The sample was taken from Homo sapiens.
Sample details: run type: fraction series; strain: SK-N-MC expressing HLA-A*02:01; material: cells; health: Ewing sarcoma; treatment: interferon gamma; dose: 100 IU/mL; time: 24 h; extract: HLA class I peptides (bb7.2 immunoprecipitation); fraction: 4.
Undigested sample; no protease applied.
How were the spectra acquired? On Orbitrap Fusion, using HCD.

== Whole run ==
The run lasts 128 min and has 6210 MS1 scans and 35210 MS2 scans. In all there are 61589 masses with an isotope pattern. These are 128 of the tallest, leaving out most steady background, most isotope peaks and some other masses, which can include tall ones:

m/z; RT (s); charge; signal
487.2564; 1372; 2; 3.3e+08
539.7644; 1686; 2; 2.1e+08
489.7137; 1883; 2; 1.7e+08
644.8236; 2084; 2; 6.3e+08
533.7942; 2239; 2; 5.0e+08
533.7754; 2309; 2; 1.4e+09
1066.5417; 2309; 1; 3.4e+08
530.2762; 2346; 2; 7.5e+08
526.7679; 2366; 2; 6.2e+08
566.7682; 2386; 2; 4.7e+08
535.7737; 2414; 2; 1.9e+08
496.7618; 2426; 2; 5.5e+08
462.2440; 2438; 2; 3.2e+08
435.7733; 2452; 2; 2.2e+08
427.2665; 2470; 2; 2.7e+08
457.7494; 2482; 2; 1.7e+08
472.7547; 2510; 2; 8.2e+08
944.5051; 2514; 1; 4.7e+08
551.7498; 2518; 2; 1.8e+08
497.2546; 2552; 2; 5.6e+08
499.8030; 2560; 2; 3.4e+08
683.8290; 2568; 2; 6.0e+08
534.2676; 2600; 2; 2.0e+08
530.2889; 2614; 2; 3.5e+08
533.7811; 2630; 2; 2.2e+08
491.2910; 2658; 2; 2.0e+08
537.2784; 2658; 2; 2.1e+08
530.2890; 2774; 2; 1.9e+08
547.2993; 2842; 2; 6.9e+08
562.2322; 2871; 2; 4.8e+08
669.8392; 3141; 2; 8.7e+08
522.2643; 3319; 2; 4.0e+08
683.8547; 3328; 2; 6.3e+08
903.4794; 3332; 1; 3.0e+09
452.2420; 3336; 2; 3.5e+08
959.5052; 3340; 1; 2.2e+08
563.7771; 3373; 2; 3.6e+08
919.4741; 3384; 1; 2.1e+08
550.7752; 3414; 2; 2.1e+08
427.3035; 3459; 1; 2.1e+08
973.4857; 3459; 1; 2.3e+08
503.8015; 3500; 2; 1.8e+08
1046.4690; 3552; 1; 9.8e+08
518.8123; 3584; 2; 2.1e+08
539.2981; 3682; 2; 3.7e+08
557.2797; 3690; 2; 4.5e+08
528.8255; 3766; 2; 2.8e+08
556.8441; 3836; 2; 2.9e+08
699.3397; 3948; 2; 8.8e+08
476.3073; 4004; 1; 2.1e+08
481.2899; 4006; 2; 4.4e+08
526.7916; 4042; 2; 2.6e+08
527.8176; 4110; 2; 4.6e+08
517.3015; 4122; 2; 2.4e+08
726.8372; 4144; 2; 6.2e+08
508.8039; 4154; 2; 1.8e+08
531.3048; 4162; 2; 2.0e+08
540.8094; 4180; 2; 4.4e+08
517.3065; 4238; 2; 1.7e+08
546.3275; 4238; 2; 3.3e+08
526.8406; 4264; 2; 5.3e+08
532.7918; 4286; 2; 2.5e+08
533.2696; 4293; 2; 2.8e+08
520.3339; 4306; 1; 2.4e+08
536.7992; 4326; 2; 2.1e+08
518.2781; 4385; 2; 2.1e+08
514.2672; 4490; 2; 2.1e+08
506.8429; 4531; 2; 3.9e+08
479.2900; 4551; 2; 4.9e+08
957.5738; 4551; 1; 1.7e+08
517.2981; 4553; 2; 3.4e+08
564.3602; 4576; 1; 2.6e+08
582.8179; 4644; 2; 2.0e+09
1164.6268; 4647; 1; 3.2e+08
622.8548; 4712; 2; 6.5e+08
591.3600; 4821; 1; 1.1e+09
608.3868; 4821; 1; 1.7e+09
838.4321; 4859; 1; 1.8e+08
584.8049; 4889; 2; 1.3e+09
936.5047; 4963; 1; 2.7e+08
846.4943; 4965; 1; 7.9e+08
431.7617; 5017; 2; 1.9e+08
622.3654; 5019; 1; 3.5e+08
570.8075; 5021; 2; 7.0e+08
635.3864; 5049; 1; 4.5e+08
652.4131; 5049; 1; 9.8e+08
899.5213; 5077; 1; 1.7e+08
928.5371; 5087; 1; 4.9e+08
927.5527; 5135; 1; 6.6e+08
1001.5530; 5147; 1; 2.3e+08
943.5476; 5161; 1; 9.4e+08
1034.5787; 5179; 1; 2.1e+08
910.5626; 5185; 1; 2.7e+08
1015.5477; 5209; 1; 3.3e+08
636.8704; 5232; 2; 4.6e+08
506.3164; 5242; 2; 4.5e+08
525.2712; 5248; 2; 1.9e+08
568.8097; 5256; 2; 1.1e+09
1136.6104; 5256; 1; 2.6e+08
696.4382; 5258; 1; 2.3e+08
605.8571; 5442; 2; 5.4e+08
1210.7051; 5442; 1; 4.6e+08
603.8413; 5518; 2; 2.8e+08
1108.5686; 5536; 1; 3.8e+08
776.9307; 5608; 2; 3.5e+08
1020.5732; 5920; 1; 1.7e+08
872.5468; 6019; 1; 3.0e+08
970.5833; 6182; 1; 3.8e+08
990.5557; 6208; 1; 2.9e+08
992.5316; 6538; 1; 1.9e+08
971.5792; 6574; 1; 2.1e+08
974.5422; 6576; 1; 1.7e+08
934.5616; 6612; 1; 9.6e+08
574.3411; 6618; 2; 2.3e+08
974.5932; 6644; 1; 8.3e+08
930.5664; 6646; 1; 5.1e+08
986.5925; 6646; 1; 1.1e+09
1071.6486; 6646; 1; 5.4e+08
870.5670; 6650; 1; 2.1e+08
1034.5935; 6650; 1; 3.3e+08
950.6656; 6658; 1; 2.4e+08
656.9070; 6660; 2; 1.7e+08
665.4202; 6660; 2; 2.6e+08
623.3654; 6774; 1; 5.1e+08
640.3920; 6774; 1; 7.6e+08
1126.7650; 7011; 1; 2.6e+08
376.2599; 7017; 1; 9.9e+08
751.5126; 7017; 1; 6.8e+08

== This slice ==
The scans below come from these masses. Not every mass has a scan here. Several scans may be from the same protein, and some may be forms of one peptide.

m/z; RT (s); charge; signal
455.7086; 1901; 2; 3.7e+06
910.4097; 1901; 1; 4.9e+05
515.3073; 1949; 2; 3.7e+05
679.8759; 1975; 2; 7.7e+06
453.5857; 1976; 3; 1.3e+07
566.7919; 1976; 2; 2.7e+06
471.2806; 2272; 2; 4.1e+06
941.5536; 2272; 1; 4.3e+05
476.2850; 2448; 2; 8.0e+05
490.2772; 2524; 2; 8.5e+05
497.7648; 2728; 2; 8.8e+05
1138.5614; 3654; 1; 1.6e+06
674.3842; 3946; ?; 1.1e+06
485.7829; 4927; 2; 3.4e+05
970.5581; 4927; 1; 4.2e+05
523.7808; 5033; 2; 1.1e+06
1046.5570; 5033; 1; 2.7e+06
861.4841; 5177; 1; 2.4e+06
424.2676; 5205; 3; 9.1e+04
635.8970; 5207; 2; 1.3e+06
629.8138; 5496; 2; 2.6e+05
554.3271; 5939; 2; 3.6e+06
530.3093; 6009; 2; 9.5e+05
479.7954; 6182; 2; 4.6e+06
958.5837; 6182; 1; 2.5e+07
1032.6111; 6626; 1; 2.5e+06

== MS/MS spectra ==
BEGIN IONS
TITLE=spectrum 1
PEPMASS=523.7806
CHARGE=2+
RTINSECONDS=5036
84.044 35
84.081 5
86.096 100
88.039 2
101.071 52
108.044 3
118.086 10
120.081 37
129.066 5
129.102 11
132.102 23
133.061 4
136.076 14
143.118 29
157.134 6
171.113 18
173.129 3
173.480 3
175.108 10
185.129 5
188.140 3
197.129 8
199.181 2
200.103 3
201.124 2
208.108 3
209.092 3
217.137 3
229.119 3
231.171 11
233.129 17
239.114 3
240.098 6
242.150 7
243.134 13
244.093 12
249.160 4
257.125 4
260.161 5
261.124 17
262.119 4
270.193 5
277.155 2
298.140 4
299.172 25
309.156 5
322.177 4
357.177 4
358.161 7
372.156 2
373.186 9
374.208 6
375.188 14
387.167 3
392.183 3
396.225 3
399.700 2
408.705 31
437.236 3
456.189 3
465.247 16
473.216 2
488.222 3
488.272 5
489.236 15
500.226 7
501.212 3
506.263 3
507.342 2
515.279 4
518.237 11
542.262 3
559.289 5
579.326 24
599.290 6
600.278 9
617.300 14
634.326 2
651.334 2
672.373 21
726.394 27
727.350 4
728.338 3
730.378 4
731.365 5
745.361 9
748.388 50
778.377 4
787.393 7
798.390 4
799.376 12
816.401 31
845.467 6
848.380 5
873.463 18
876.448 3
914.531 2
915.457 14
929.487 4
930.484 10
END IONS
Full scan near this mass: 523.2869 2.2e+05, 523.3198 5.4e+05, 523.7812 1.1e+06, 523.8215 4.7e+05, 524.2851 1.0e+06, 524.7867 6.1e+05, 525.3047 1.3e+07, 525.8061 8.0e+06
Assignment: GLQPYLDQI
Estimated probability: 99%
Labelled peaks:
  132.102 y1
  260.161 y2
  375.188 y3
  488.272 y4
  651.334 y5
  748.388 y6
  876.448 y7
  171.113 b2
  299.172 b3
  396.225 b4
  559.289 b5
  672.373 b6
  787.393 b7
  915.457 b8
  242.150 y2-H2O
  243.134 y2-NH3
  357.177 y3-H2O
  358.161 y3-NH3
  730.378 y6-H2O
  731.365 y6-NH3
  542.262 b5-NH3
  143.118 a2
  374.208 PYL internal
  392.183 YLD internal
  489.236 PYLD internal
  84.044 immonium Q-NH3
  86.096 immonium L/I
  88.039 immonium D
  101.071 immonium Q
  136.076 immonium Y
Probably co-isolated: RLPPDFFGV/2 at m/z 524.29, with y1 118.086, y2 175.108, b2 270.193, y3 322.177, b5 579.326, b6 726.394, y7 778.377, b7 873.463, b8 930.484

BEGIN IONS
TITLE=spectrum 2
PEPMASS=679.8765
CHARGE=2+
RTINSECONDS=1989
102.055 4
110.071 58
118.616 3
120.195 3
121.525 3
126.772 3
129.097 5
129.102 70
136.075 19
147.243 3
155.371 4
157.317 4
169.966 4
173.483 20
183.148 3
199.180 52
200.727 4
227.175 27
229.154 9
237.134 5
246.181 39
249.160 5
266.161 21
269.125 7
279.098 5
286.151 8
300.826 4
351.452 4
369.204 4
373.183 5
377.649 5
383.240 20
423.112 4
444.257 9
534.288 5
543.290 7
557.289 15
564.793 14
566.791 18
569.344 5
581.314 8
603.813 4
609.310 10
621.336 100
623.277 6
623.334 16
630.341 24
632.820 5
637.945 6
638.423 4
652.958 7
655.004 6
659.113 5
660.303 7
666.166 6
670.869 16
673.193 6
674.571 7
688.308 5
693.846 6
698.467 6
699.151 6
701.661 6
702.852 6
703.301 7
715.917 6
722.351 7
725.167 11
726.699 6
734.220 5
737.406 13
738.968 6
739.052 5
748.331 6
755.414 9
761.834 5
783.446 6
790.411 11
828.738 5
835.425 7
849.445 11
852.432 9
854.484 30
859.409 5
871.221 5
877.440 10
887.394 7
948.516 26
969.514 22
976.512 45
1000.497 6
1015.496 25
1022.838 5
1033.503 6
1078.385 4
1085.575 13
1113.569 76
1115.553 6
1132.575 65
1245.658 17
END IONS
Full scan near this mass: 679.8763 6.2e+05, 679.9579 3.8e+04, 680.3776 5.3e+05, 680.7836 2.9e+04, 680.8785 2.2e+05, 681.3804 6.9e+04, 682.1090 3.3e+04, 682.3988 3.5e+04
Assignment: ILYDERSVHKV
Estimated probability: 99%
Labelled peaks:
  246.181 y2
  383.240 y3
  569.344 y5
  854.484 y7
  969.514 y8
  1132.575 y9
  566.791 y9^2+
  1245.658 y10
  623.334 y10^2+
  227.175 b2
  790.411 b6
  877.440 b7
  976.512 b8
  1113.569 b9
  557.289 b9^2+
  621.336 b10^2+
  229.154 y2-NH3
  1115.553 y9-NH3
  199.180 a2
  849.445 a7
  948.516 a8
  1085.575 a9
  670.869 p-H2O^2+
  237.134 VH internal
  266.161 HK internal
  279.098 YD internal
  286.151 ER internal
  373.183 ERS internal
  102.055 immonium E
  110.071 immonium H
  136.075 immonium Y

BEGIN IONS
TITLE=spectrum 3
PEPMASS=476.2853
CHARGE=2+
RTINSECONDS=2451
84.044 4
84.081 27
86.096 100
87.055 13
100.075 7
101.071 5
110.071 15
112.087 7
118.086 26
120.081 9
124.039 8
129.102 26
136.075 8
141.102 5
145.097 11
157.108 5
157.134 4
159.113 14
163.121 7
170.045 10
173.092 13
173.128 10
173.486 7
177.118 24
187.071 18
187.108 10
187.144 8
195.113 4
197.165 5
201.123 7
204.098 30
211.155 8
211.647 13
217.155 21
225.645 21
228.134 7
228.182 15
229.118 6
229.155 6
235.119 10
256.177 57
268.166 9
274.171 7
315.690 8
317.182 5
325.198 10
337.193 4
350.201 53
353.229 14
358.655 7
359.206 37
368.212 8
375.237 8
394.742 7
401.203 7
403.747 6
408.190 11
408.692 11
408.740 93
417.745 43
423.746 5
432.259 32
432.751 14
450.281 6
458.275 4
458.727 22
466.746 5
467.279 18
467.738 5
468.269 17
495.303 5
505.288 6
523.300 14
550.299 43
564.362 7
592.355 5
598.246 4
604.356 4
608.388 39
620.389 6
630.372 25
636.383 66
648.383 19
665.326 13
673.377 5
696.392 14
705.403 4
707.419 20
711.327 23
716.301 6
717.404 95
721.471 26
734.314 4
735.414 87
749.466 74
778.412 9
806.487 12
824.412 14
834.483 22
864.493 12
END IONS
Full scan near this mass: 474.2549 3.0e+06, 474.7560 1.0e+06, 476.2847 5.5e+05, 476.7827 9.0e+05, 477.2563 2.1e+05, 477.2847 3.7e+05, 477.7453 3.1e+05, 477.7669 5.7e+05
Assignment: RVPPPTSVV
Estimated probability: 99%
Labelled peaks:
  118.086 y1
  217.155 y2
  696.392 y7
  256.177 b2
  353.229 b3
  450.281 b4
  225.645 b4^2+
  274.171 b5^2+
  648.383 b6
  735.414 b7
  368.212 b7^2+
  834.483 b8
  417.745 b8^2+
  100.075 y1-H2O
  630.372 b6-H2O
  315.690 b6-H2O^2+
  717.404 b7-H2O
  359.206 b7-H2O^2+
  408.740 b8-H2O^2+
  228.182 a2
  620.389 a6
  707.419 a7
  806.487 a8
  467.279 p-H2O^2+
  112.087 immonium R-NH3
Probably co-isolated: APRPTIINA/2 at m/z 476.78, with y2 204.098, y3 317.182, b3 325.198, b5 523.300, b6 636.383, b7 749.466

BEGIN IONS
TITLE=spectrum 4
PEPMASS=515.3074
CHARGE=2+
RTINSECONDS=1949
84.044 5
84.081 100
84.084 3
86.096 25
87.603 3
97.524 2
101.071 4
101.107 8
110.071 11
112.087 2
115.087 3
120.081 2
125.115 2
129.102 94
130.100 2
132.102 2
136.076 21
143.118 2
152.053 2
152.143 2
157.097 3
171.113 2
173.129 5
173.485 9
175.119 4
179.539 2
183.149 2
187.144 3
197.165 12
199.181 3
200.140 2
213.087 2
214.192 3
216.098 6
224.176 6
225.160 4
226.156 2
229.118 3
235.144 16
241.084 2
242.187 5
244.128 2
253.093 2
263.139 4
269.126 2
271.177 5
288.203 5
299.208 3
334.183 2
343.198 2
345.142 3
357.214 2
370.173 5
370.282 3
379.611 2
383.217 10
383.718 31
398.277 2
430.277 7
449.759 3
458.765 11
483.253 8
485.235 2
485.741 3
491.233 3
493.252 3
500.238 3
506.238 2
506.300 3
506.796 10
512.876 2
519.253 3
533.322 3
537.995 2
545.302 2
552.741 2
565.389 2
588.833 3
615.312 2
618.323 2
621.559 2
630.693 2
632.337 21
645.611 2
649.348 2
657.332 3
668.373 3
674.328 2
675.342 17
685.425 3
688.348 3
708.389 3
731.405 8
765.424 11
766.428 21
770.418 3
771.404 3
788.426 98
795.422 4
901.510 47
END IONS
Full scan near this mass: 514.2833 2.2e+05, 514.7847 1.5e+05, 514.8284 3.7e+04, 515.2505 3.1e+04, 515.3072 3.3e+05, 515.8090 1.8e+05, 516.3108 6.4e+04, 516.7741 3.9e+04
Assignment: KLGVSQERL
Estimated probability: 99%
Labelled peaks:
  132.102 y1
  288.203 y2
  545.302 y4
  632.337 y5
  731.405 y6
  788.426 y7
  901.510 y8
  242.187 b2
  299.208 b3
  398.277 b4
  449.759 b8^2+
  271.177 y2-NH3
  615.312 y5-NH3
  770.418 y7-H2O
  771.404 y7-NH3
  224.176 b2-H2O
  225.160 b2-NH3
  101.107 a1
  214.192 a2
  370.282 a4
  506.300 p-H2O^2+
  506.796 p-NH3^2+
  244.128 GVS internal
  345.142 SQE internal
  357.214 LGVS internal
  84.044 immonium E-H2O
  84.081 immonium K-NH3
  86.096 immonium L/I
  101.071 immonium Q
  112.087 immonium R-NH3
Probably co-isolated: YVPGKLHDV/2 at m/z 514.28, with b2 263.139, y3 370.173, y4 483.253, y6 668.373, y7 765.424

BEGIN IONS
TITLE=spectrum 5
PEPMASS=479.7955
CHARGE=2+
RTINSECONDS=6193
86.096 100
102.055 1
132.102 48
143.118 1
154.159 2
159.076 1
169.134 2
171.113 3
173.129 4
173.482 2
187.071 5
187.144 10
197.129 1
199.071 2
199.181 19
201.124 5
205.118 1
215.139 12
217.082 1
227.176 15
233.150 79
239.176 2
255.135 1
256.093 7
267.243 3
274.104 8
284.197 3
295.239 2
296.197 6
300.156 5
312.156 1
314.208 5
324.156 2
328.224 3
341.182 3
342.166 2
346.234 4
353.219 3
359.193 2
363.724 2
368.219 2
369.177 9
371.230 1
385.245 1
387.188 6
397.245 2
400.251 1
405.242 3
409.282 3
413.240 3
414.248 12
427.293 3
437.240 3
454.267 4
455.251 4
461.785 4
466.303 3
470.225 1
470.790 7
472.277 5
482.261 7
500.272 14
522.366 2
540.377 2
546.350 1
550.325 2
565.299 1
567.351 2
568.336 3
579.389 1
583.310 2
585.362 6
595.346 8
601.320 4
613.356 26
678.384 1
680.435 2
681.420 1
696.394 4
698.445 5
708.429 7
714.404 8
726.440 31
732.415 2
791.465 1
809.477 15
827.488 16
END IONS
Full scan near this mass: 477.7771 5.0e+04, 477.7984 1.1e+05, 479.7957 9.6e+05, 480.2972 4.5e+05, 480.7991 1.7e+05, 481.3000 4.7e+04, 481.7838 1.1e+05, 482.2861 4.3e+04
Assignment: ILGESLITL
Estimated probability: 99%
Labelled peaks:
  132.102 y1
  233.150 y2
  346.234 y3
  546.350 y5
  732.415 y7
  227.176 b2
  284.197 b3
  413.240 b4
  500.272 b5
  613.356 b6
  726.440 b7
  827.488 b8
  215.139 y2-H2O
  328.224 y3-H2O
  714.404 y7-H2O
  482.261 b5-H2O
  595.346 b6-H2O
  708.429 b7-H2O
  809.477 b8-H2O
  199.181 a2
  385.245 a4
  472.277 a5
  585.362 a6
  698.445 a7
  470.790 p-H2O^2+
  143.118 LG-CO internal
  159.076 GE-CO internal
  171.113 LG internal
  173.129 SL-CO internal
  187.071 GE internal
  199.071 ES-H2O internal
  201.124 SL internal
  217.082 ES internal
  256.093 GES-H2O internal
  274.104 GES internal
  296.197 SLI-H2O internal
  300.156 LGE internal
  314.208 SLI internal
  387.188 LGES internal
  86.096 immonium L/I
  102.055 immonium E

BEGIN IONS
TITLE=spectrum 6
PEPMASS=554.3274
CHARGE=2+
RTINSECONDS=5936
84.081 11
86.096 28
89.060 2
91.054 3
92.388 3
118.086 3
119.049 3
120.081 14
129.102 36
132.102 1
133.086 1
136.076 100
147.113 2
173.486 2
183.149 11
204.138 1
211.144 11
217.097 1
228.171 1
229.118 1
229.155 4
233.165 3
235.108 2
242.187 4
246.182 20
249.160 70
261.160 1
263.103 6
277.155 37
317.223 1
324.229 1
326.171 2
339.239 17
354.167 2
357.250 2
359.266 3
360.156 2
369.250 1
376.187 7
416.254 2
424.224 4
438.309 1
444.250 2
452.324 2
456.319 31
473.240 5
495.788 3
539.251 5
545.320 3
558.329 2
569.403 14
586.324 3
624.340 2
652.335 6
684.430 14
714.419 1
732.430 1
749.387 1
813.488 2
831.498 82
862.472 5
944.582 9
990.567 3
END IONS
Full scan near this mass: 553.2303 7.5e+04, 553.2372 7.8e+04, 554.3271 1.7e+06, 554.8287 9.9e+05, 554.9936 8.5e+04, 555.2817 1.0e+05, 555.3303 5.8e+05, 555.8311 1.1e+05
Assignment: YLFDLPLKV
Estimated probability: 99%
Labelled peaks:
  118.086 y1
  246.182 y2
  359.266 y3
  456.319 y4
  569.403 y5
  684.430 y6
  831.498 y7
  416.254 y7^2+
  944.582 y8
  277.155 b2
  424.224 b3
  539.251 b4
  652.335 b5
  749.387 b6
  862.472 b7
  990.567 b8
  495.788 b8^2+
  228.171 y2-H2O
  229.155 y2-NH3
  438.309 y4-H2O
  813.488 y7-H2O
  249.160 a2
  624.340 a5
  545.320 p-H2O^2+
  183.149 LP-CO internal
  211.144 LP internal
  229.118 DL internal
  233.165 LF-CO internal
  235.108 FD-CO internal
  242.187 LK internal
  261.160 LF internal
  263.103 FD internal
  324.229 LPL internal
  326.171 DLP internal
  339.239 PLK internal
  376.187 LFD internal
  452.324 LPLK internal
  473.240 FDLP internal
  84.081 immonium K-NH3
  86.096 immonium L/I
  120.081 immonium F
  136.076 immonium Y

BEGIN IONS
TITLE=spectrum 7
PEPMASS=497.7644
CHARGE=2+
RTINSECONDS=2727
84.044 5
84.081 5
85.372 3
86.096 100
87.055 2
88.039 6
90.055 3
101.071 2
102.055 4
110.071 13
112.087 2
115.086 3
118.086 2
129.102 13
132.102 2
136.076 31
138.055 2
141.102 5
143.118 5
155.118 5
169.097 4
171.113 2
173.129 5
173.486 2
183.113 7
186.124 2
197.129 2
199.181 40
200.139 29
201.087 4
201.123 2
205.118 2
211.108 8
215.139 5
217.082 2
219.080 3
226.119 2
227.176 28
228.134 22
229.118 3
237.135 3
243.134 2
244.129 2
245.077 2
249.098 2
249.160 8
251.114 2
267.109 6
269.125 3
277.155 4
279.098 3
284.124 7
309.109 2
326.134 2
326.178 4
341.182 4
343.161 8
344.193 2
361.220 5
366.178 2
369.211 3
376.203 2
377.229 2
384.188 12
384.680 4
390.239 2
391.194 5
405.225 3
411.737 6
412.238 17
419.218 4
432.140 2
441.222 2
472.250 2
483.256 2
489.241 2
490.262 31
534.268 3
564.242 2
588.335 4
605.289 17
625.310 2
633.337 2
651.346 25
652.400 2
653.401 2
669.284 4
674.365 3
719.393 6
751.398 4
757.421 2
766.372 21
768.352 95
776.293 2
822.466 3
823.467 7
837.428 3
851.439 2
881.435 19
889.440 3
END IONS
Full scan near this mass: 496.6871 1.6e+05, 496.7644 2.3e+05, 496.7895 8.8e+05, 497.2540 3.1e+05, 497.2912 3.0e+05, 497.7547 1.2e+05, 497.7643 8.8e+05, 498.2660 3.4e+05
Compared with scan 2, the neutral mass is about 364.22 Da lighter. The peaks in common include that scan's b2. Moved by the same mass, divided by the ion's charge: that scan's y5 to 205.118 (y2 here), y7 to 490.262 (y4 here), y8 to 605.289 (y5 here), y9 to 768.352 (y6 here), y9^2+ to 384.680 (y6^2+ here).
Assignment: ILYDERSV
Estimated probability: 99%
Labelled peaks:
  118.086 y1
  205.118 y2
  361.220 y3
  490.262 y4
  605.289 y5
  768.352 y6
  384.680 y6^2+
  881.435 y7
  441.222 y7^2+
  227.176 b2
  390.239 b3
  344.193 y3-NH3
  472.250 y4-H2O
  199.181 a2
  217.082 DE-CO internal
  245.077 DE internal
  249.160 LY-CO internal
  277.155 LY internal
  279.098 YD internal
  564.242 YDER internal
  84.044 immonium E-H2O
  86.096 immonium L/I
  88.039 immonium D
  102.055 immonium E
  112.087 immonium R-NH3
  136.076 immonium Y
Probably co-isolated: NLDPAVHEV/2 at m/z 497.25, with b2 228.134, b3 343.161, y3 384.188, y4 483.256, y6 651.346, y7 766.372

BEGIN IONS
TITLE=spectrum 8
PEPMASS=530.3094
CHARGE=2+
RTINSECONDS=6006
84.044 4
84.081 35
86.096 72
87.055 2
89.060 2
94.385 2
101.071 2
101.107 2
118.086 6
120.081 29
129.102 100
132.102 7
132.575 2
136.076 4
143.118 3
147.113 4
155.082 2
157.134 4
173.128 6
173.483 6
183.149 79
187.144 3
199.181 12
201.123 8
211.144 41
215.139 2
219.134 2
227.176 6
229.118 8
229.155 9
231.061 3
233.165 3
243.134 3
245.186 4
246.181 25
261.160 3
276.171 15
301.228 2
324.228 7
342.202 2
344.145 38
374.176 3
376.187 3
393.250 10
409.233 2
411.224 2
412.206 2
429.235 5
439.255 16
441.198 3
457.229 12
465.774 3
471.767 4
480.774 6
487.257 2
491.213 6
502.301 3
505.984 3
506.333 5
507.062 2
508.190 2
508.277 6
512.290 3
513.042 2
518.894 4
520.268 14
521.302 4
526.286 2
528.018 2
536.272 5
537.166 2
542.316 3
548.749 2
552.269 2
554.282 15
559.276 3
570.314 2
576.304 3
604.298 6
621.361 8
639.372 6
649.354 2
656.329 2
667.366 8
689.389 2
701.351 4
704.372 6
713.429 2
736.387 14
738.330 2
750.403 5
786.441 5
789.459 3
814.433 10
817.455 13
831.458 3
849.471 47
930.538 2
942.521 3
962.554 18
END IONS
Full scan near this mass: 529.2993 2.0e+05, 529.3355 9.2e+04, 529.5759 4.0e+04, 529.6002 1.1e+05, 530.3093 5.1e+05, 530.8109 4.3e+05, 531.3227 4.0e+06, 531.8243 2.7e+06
Assignment: PLLDDLFKV
Estimated probability: 99%
Labelled peaks:
  118.086 y1
  246.181 y2
  393.250 y3
  506.333 y4
  621.361 y5
  736.387 y6
  849.471 y7
  962.554 y8
  211.144 b2
  324.228 b3
  439.255 b4
  554.282 b5
  667.366 b6
  814.433 b7
  942.521 b8
  471.767 b8^2+
  229.155 y2-NH3
  831.458 y7-H2O
  536.272 b5-H2O
  649.354 b6-H2O
  183.149 a2
  526.286 a5
  639.372 a6
  786.441 a7
  521.302 p-H2O^2+
  199.181 LL-CO internal
  201.123 LD-CO internal
  227.176 LL internal
  229.118 LD internal
  231.061 DD internal
  233.165 LF-CO internal
  261.160 LF internal
  276.171 FK internal
  342.202 LLD internal
  344.145 LDD internal
  376.187 DLF internal
  457.229 LLDD internal
  491.213 DDLF internal
  84.081 immonium K-NH3
  86.096 immonium L/I
  101.107 immonium K
  120.081 immonium F

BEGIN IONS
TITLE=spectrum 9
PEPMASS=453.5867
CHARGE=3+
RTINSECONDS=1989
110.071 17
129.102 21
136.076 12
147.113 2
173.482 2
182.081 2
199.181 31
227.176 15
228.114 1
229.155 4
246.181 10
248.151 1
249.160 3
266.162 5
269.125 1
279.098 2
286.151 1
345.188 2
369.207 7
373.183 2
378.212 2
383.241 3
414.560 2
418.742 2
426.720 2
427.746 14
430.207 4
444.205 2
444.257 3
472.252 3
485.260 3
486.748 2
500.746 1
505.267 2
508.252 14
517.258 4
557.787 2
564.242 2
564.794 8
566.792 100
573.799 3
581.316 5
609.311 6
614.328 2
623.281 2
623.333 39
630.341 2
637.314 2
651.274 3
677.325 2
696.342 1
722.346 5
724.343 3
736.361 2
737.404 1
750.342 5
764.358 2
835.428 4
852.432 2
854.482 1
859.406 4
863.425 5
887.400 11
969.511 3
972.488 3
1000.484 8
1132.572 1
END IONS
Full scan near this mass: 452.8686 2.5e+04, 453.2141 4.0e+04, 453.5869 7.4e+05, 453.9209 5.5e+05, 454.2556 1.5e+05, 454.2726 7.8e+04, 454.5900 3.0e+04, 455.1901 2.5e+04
The same neutral mass as scan 2, at another charge and at about the same time. Shared peaks include that scan's b2, y2, y3, y7, y8, y9, y9^2+ and y10^2+.
Assignment: ILYDERSVHKV
Estimated probability: 99%
Labelled peaks:
  246.181 y2
  383.241 y3
  854.482 y7
  427.746 y7^2+
  969.511 y8
  485.260 y8^2+
  1132.572 y9
  566.792 y9^2+
  623.333 y10^2+
  227.176 b2
  505.267 b4
  229.155 y2-NH3
  418.742 y7-H2O^2+
  557.787 y9-H2O^2+
  614.328 y10-H2O^2+
  199.181 a2
  266.162 HK internal
  279.098 YD internal
  286.151 ER internal
  373.183 ERS internal
  472.252 ERSV internal
  564.242 YDER internal
  110.071 immonium H
  136.076 immonium Y

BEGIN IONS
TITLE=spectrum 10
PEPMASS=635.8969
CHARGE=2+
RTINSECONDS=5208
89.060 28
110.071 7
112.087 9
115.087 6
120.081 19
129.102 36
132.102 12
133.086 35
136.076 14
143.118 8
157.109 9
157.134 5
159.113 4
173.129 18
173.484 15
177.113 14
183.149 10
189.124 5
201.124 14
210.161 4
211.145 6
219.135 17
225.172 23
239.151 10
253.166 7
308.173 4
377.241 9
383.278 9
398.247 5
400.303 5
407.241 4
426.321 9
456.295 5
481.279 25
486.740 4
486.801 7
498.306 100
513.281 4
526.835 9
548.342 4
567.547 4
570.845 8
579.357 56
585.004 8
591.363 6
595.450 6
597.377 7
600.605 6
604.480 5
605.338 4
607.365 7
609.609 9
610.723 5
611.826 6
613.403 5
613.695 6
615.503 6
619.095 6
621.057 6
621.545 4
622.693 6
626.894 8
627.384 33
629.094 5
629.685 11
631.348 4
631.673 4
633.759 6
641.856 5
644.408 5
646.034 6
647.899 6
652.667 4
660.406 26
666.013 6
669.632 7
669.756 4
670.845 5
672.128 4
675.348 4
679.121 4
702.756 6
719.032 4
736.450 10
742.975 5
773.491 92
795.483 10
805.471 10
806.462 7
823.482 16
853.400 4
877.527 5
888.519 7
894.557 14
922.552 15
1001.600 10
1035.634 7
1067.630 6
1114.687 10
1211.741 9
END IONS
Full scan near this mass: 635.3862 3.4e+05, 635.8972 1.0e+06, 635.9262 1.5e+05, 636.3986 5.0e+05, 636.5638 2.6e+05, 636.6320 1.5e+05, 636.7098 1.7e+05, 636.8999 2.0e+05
Assignment: RLLDVRSVLSL
Estimated probability: 99%
Labelled peaks:
  132.102 y1
  219.135 y2
  773.491 y7
  888.519 y8
  1001.600 y9
  1114.687 y10
  383.278 b3
  498.306 b4
  597.377 b5
  377.241 b6^2+
  526.835 b9^2+
  201.124 y2-H2O
  253.166 b2-NH3
  481.279 b4-NH3
  736.450 b6-NH3
  823.482 b7-NH3
  922.552 b8-NH3
  1035.634 b9-NH3
  626.894 p-H2O^2+
  627.384 p-NH3^2+
  456.295 RSVL internal
  112.087 immonium R-NH3

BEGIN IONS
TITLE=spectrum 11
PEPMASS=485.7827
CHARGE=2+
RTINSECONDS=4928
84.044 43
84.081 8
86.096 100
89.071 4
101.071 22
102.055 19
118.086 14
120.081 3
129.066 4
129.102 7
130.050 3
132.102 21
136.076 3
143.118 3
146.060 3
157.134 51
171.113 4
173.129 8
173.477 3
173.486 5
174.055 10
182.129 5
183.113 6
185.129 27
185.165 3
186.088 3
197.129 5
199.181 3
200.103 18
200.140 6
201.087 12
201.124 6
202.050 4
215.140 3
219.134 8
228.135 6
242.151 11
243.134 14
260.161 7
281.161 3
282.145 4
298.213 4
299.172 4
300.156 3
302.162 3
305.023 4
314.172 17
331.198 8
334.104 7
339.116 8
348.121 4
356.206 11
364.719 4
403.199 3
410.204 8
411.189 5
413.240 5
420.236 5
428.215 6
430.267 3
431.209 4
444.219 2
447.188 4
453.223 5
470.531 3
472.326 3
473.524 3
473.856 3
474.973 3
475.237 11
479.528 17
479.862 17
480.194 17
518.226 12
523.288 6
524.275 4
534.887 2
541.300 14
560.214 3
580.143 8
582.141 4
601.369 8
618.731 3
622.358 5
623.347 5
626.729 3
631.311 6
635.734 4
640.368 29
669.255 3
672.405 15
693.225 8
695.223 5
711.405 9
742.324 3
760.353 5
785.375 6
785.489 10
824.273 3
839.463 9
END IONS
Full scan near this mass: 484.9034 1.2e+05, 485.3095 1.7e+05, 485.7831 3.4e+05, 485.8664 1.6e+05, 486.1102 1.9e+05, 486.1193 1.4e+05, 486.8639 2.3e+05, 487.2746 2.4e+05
Assignment: QVAELVAQL
Estimated probability: 99%
Labelled peaks:
  132.102 y1
  260.161 y2
  331.198 y3
  430.267 y4
  228.135 b2
  299.172 b3
  428.215 b4
  541.300 b5
  640.368 b6
  711.405 b7
  839.463 b8
  242.151 y2-H2O
  243.134 y2-NH3
  314.172 y3-NH3
  413.240 y4-NH3
  281.161 b3-H2O
  282.145 b3-NH3
  410.204 b4-H2O
  411.189 b4-NH3
  523.288 b5-H2O
  524.275 b5-NH3
  622.358 b6-H2O
  623.347 b6-NH3
  101.071 a1
  200.140 a2
  300.156 VAE internal
  84.044 immonium E-H2O
  86.096 immonium L/I
  102.055 immonium E

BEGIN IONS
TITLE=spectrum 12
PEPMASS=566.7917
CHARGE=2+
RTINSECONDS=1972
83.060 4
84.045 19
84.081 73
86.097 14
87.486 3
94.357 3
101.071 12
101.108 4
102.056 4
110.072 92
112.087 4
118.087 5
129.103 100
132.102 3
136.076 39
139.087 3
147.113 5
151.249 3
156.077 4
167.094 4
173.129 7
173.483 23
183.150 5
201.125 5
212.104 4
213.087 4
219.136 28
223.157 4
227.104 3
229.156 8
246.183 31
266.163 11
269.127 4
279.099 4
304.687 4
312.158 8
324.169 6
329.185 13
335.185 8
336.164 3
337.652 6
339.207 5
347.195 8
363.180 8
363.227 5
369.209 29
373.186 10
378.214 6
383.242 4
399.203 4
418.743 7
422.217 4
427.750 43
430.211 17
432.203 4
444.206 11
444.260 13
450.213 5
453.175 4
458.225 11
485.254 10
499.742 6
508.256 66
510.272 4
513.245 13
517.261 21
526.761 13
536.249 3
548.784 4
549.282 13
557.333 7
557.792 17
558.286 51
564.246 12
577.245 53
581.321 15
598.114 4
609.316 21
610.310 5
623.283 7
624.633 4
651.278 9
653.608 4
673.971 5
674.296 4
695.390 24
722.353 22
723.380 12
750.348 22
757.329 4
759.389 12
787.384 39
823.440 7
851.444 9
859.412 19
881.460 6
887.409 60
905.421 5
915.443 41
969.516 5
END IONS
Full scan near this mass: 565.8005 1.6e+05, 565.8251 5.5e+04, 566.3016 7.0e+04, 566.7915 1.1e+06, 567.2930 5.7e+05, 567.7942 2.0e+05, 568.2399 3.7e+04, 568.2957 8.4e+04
Against scan 9, this peptide measures about 226.17 Da lighter. Shared peaks include that scan's y2, y3, y7^2+ and y8. Shifted by that mass: scan 9's b4 to 279.099 (b2 here).
Assignment: YDERSVHKV
Estimated probability: 98%
Labelled peaks:
  118.087 y1
  246.183 y2
  383.242 y3
  363.227 y6^2+
  427.750 y7^2+
  969.516 y8
  279.099 b2
  564.246 b4
  651.278 b5
  750.348 b6
  887.409 b7
  444.206 b7^2+
  508.256 b8^2+
  229.156 y2-NH3
  418.743 y7-H2O^2+
  499.742 b8-NH3^2+
  536.249 a4
  623.283 a5
  722.353 a6
  859.412 a7
  557.792 p-H2O^2+
  558.286 p-NH3^2+
  324.169 SVH internal
  373.186 ERS internal
  84.045 immonium E-H2O
  84.081 immonium K-NH3
  101.108 immonium K
  102.056 immonium E
  110.072 immonium H
  112.087 immonium R-NH3
  136.076 immonium Y
Probably co-isolated: RM(ox)SGEPIQTV/2 at m/z 567.28, with y2 219.136, y3 347.195, y5 557.333, b5 577.245, b6 674.296, b7 787.384, b8 915.443

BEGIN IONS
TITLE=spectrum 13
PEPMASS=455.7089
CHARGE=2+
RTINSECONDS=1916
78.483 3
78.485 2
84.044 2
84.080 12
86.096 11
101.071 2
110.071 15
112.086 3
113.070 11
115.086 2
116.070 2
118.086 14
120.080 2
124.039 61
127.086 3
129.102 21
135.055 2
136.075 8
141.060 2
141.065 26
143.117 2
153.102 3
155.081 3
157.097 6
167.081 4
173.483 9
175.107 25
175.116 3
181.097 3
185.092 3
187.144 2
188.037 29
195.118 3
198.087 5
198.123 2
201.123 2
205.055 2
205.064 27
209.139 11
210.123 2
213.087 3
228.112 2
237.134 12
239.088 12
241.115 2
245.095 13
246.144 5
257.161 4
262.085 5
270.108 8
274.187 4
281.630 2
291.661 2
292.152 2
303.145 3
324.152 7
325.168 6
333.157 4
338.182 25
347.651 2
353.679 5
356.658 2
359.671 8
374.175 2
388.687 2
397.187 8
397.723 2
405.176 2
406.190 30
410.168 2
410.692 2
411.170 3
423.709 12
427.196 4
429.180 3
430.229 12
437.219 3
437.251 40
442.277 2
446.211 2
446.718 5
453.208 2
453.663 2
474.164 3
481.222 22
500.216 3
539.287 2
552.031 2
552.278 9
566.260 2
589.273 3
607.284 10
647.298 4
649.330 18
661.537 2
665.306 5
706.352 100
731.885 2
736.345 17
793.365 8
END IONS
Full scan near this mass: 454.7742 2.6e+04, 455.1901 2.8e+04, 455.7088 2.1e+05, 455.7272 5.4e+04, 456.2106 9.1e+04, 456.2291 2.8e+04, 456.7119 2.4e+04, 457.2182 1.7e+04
Assignment: GM(ox)GPDYRV
Estimated probability: 99%
Labelled peaks:
  118.086 y1
  274.187 y2
  437.251 y3
  552.278 y4
  649.330 y5
  325.168 y5^2+
  706.352 y6
  353.679 y6^2+
  427.196 y7^2+
  205.064 b2
  262.085 b3
  474.164 b5
  257.161 y2-NH3
  141.065 b2-CH4SO
  198.087 b3-CH4SO
  410.168 b5-CH4SO
  423.709 p-CH4SO^2+
  270.108 GPD internal
  112.086 immonium R-NH3
  136.075 immonium Y

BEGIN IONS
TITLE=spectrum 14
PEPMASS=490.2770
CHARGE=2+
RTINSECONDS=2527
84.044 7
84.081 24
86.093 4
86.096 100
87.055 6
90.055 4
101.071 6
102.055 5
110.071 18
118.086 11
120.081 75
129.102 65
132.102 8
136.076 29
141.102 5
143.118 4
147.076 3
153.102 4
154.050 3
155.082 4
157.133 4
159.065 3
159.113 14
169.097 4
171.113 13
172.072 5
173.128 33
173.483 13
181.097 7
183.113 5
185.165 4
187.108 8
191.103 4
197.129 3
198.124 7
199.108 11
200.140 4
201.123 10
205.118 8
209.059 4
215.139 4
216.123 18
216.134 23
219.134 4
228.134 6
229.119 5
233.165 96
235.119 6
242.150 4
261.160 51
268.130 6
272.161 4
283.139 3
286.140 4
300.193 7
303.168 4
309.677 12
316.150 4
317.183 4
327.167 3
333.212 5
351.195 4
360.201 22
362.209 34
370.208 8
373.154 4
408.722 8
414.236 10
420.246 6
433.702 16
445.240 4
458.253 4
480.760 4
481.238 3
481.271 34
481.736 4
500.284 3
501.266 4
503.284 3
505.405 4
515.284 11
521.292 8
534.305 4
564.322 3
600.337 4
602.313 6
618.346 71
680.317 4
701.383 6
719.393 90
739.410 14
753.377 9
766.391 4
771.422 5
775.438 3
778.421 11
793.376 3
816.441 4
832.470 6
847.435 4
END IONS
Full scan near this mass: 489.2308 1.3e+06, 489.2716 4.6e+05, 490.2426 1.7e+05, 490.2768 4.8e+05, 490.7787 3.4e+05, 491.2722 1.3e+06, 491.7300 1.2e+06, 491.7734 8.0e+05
Assignment: FITPTSKSV
Estimated probability: 99%
Labelled peaks:
  118.086 y1
  205.118 y2
  333.212 y3
  420.246 y4
  521.292 y5
  618.346 y6
  309.677 y6^2+
  719.393 y7
  360.201 y7^2+
  832.470 y8
  261.160 b2
  362.209 b3
  775.438 b7
  187.108 y2-H2O
  503.284 y5-H2O
  600.337 y6-H2O
  701.383 y7-H2O
  351.195 y7-H2O^2+
  233.165 a2
  481.271 p-H2O^2+
  171.113 TP-CO internal
  181.097 TP-H2O internal
  197.129 IT-H2O internal
  198.124 SK-H2O internal
  199.108 TP internal
  215.139 IT internal
  216.134 SK internal
  268.130 PTS-H2O internal
  286.140 PTS internal
  303.168 SKS internal
  317.183 TSK internal
  414.236 PTSK internal
  501.266 PTSKS internal
  84.081 immonium K-NH3
  86.096 immonium L/I
  120.081 immonium F

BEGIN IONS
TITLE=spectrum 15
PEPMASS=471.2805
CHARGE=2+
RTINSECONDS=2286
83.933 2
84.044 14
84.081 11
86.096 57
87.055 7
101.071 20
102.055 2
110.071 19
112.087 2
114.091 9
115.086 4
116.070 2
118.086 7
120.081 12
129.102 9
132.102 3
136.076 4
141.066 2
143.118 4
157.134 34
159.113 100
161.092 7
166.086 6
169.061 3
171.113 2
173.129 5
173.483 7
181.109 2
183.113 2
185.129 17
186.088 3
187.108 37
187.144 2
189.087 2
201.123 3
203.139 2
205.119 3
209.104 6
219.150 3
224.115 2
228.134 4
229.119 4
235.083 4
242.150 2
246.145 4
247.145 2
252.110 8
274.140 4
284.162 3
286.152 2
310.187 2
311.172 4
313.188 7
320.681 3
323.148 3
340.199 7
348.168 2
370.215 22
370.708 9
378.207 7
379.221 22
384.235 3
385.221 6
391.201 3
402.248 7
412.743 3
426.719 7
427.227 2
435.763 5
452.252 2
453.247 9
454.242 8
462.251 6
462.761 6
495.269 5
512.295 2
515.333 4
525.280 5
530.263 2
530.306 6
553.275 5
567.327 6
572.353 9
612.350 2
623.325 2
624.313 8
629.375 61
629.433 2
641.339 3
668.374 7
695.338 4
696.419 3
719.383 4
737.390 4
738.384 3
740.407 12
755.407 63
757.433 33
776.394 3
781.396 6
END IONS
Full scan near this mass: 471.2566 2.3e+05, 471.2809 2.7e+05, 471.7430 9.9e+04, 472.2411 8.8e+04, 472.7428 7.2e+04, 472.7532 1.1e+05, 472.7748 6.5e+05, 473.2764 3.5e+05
Assignment: ALQGGLRQV
Estimated probability: 99%
Labelled peaks:
  118.086 y1
  246.145 y2
  402.248 y3
  515.333 y4
  572.353 y5
  629.375 y6
  757.433 y7
  379.221 y7^2+
  435.763 y8^2+
  185.129 b2
  313.188 b3
  427.227 b5
  696.419 b7
  412.743 b8^2+
  228.134 y2-H2O
  229.119 y2-NH3
  384.235 y3-H2O
  385.221 y3-NH3
  612.350 y6-NH3
  740.407 y7-NH3
  370.708 y7-NH3^2+
  340.199 b7-NH3^2+
  157.134 a2
  84.044 immonium Q-NH3
  86.096 immonium L/I
  101.071 immonium Q
  112.087 immonium R-NH3

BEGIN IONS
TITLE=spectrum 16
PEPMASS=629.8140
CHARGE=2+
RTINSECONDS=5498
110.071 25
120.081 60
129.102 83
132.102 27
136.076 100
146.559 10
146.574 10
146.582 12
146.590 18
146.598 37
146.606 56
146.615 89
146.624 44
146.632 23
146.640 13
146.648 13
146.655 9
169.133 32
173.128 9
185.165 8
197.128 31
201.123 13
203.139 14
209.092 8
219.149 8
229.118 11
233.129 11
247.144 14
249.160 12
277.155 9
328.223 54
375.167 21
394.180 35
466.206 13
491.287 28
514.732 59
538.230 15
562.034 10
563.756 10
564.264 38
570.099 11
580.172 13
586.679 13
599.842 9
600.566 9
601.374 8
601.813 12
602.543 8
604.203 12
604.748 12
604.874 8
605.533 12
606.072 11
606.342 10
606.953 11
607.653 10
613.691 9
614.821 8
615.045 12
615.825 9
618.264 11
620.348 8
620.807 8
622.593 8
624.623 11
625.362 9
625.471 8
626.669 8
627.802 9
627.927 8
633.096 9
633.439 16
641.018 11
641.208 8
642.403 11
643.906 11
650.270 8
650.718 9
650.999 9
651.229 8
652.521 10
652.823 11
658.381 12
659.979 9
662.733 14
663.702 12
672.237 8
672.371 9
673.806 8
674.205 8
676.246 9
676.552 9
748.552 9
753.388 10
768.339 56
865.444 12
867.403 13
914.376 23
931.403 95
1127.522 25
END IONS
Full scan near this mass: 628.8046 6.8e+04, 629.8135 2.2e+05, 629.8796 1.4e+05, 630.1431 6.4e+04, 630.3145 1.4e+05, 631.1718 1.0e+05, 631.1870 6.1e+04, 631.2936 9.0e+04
Assignment: FVM(ox)PYNYPVL
Estimated probability: 99%
Labelled peaks:
  132.102 y1
  328.223 y3
  491.287 y4
  865.444 y7
  247.144 b2
  394.180 b3
  768.339 b6
  931.403 b7
  1127.522 b9
  867.403 b7-CH4SO
  914.376 b7-NH3
  219.149 a2
  620.807 p-H2O^2+
  375.167 PYN internal
  538.230 PYNY internal
  120.081 immonium F
  136.076 immonium Y

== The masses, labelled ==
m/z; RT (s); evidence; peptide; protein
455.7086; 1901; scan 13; GM(ox)GPDYRV; PSMA2
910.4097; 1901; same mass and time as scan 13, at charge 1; GM(ox)GPDYRV; PSMA2
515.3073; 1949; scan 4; KLGVSQERL; LRCH2
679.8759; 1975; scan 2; ILYDERSVHKV; PSMA2
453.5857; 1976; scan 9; ILYDERSVHKV; PSMA2
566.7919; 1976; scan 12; YDERSVHKV; PSMA2
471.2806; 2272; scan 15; ALQGGLRQV; KMT2B
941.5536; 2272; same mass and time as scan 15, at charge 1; ALQGGLRQV; KMT2B
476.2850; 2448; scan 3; RVPPPTSVV; KMT2B
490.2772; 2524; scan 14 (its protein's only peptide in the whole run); FITPTSKSV; STXBP3 (rests on one peptide)
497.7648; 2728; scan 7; ILYDERSV; PSMA2
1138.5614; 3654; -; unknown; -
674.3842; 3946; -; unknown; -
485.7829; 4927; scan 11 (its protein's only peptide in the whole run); QVAELVAQL; DAAM2 (rests on one peptide)
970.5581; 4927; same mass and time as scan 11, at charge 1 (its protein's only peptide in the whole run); QVAELVAQL; DAAM2 (rests on one peptide)
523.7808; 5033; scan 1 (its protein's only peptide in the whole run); GLQPYLDQI; BLOC1S2 (rests on one peptide)
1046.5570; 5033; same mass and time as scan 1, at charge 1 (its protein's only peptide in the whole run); GLQPYLDQI; BLOC1S2 (rests on one peptide)
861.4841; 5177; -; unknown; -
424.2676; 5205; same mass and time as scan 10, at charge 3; RLLDVRSVLSL; FBXO7
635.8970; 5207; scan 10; RLLDVRSVLSL; FBXO7
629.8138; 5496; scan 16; FVM(ox)PYNYPVL; INTS6 (or a close relative)
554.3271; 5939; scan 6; YLFDLPLKV; LRCH2
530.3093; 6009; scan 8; PLLDDLFKV; INTS6 (or a close relative)
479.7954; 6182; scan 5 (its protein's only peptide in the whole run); ILGESLITL; FASTKD3 (rests on one peptide)
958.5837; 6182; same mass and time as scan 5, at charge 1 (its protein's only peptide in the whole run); ILGESLITL; FASTKD3 (rests on one peptide)
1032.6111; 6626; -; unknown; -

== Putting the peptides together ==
- Scans 2, 7, 9, 12 and 13: 4 peptides of Proteasome subunit alpha type-2 (PSMA2, P25787). These scans cover residues 55-65 and 78-85 of its 234 residues.
- Scans 3 and 15: 2 peptides of Histone-lysine N-methyltransferase 2B (KMT2B, Q9UMN6). These scans cover residues 1408-1416 and 1940-1948 of its 2715 residues.
- Scans 4 and 6: 2 peptides of Leucine-rich repeat and calponin homology domain-containing protein 2 (LRCH2, Q5VUJ6). These scans cover residues 175-183 and 721-729 of its 765 residues.
- Scans 8 and 16: 2 peptides of Integrator complex subunit 6 (INTS6, Q9UL03). These scans cover residues 380-389 and 391-399 of its 887 residues. Each could also come from a close relative.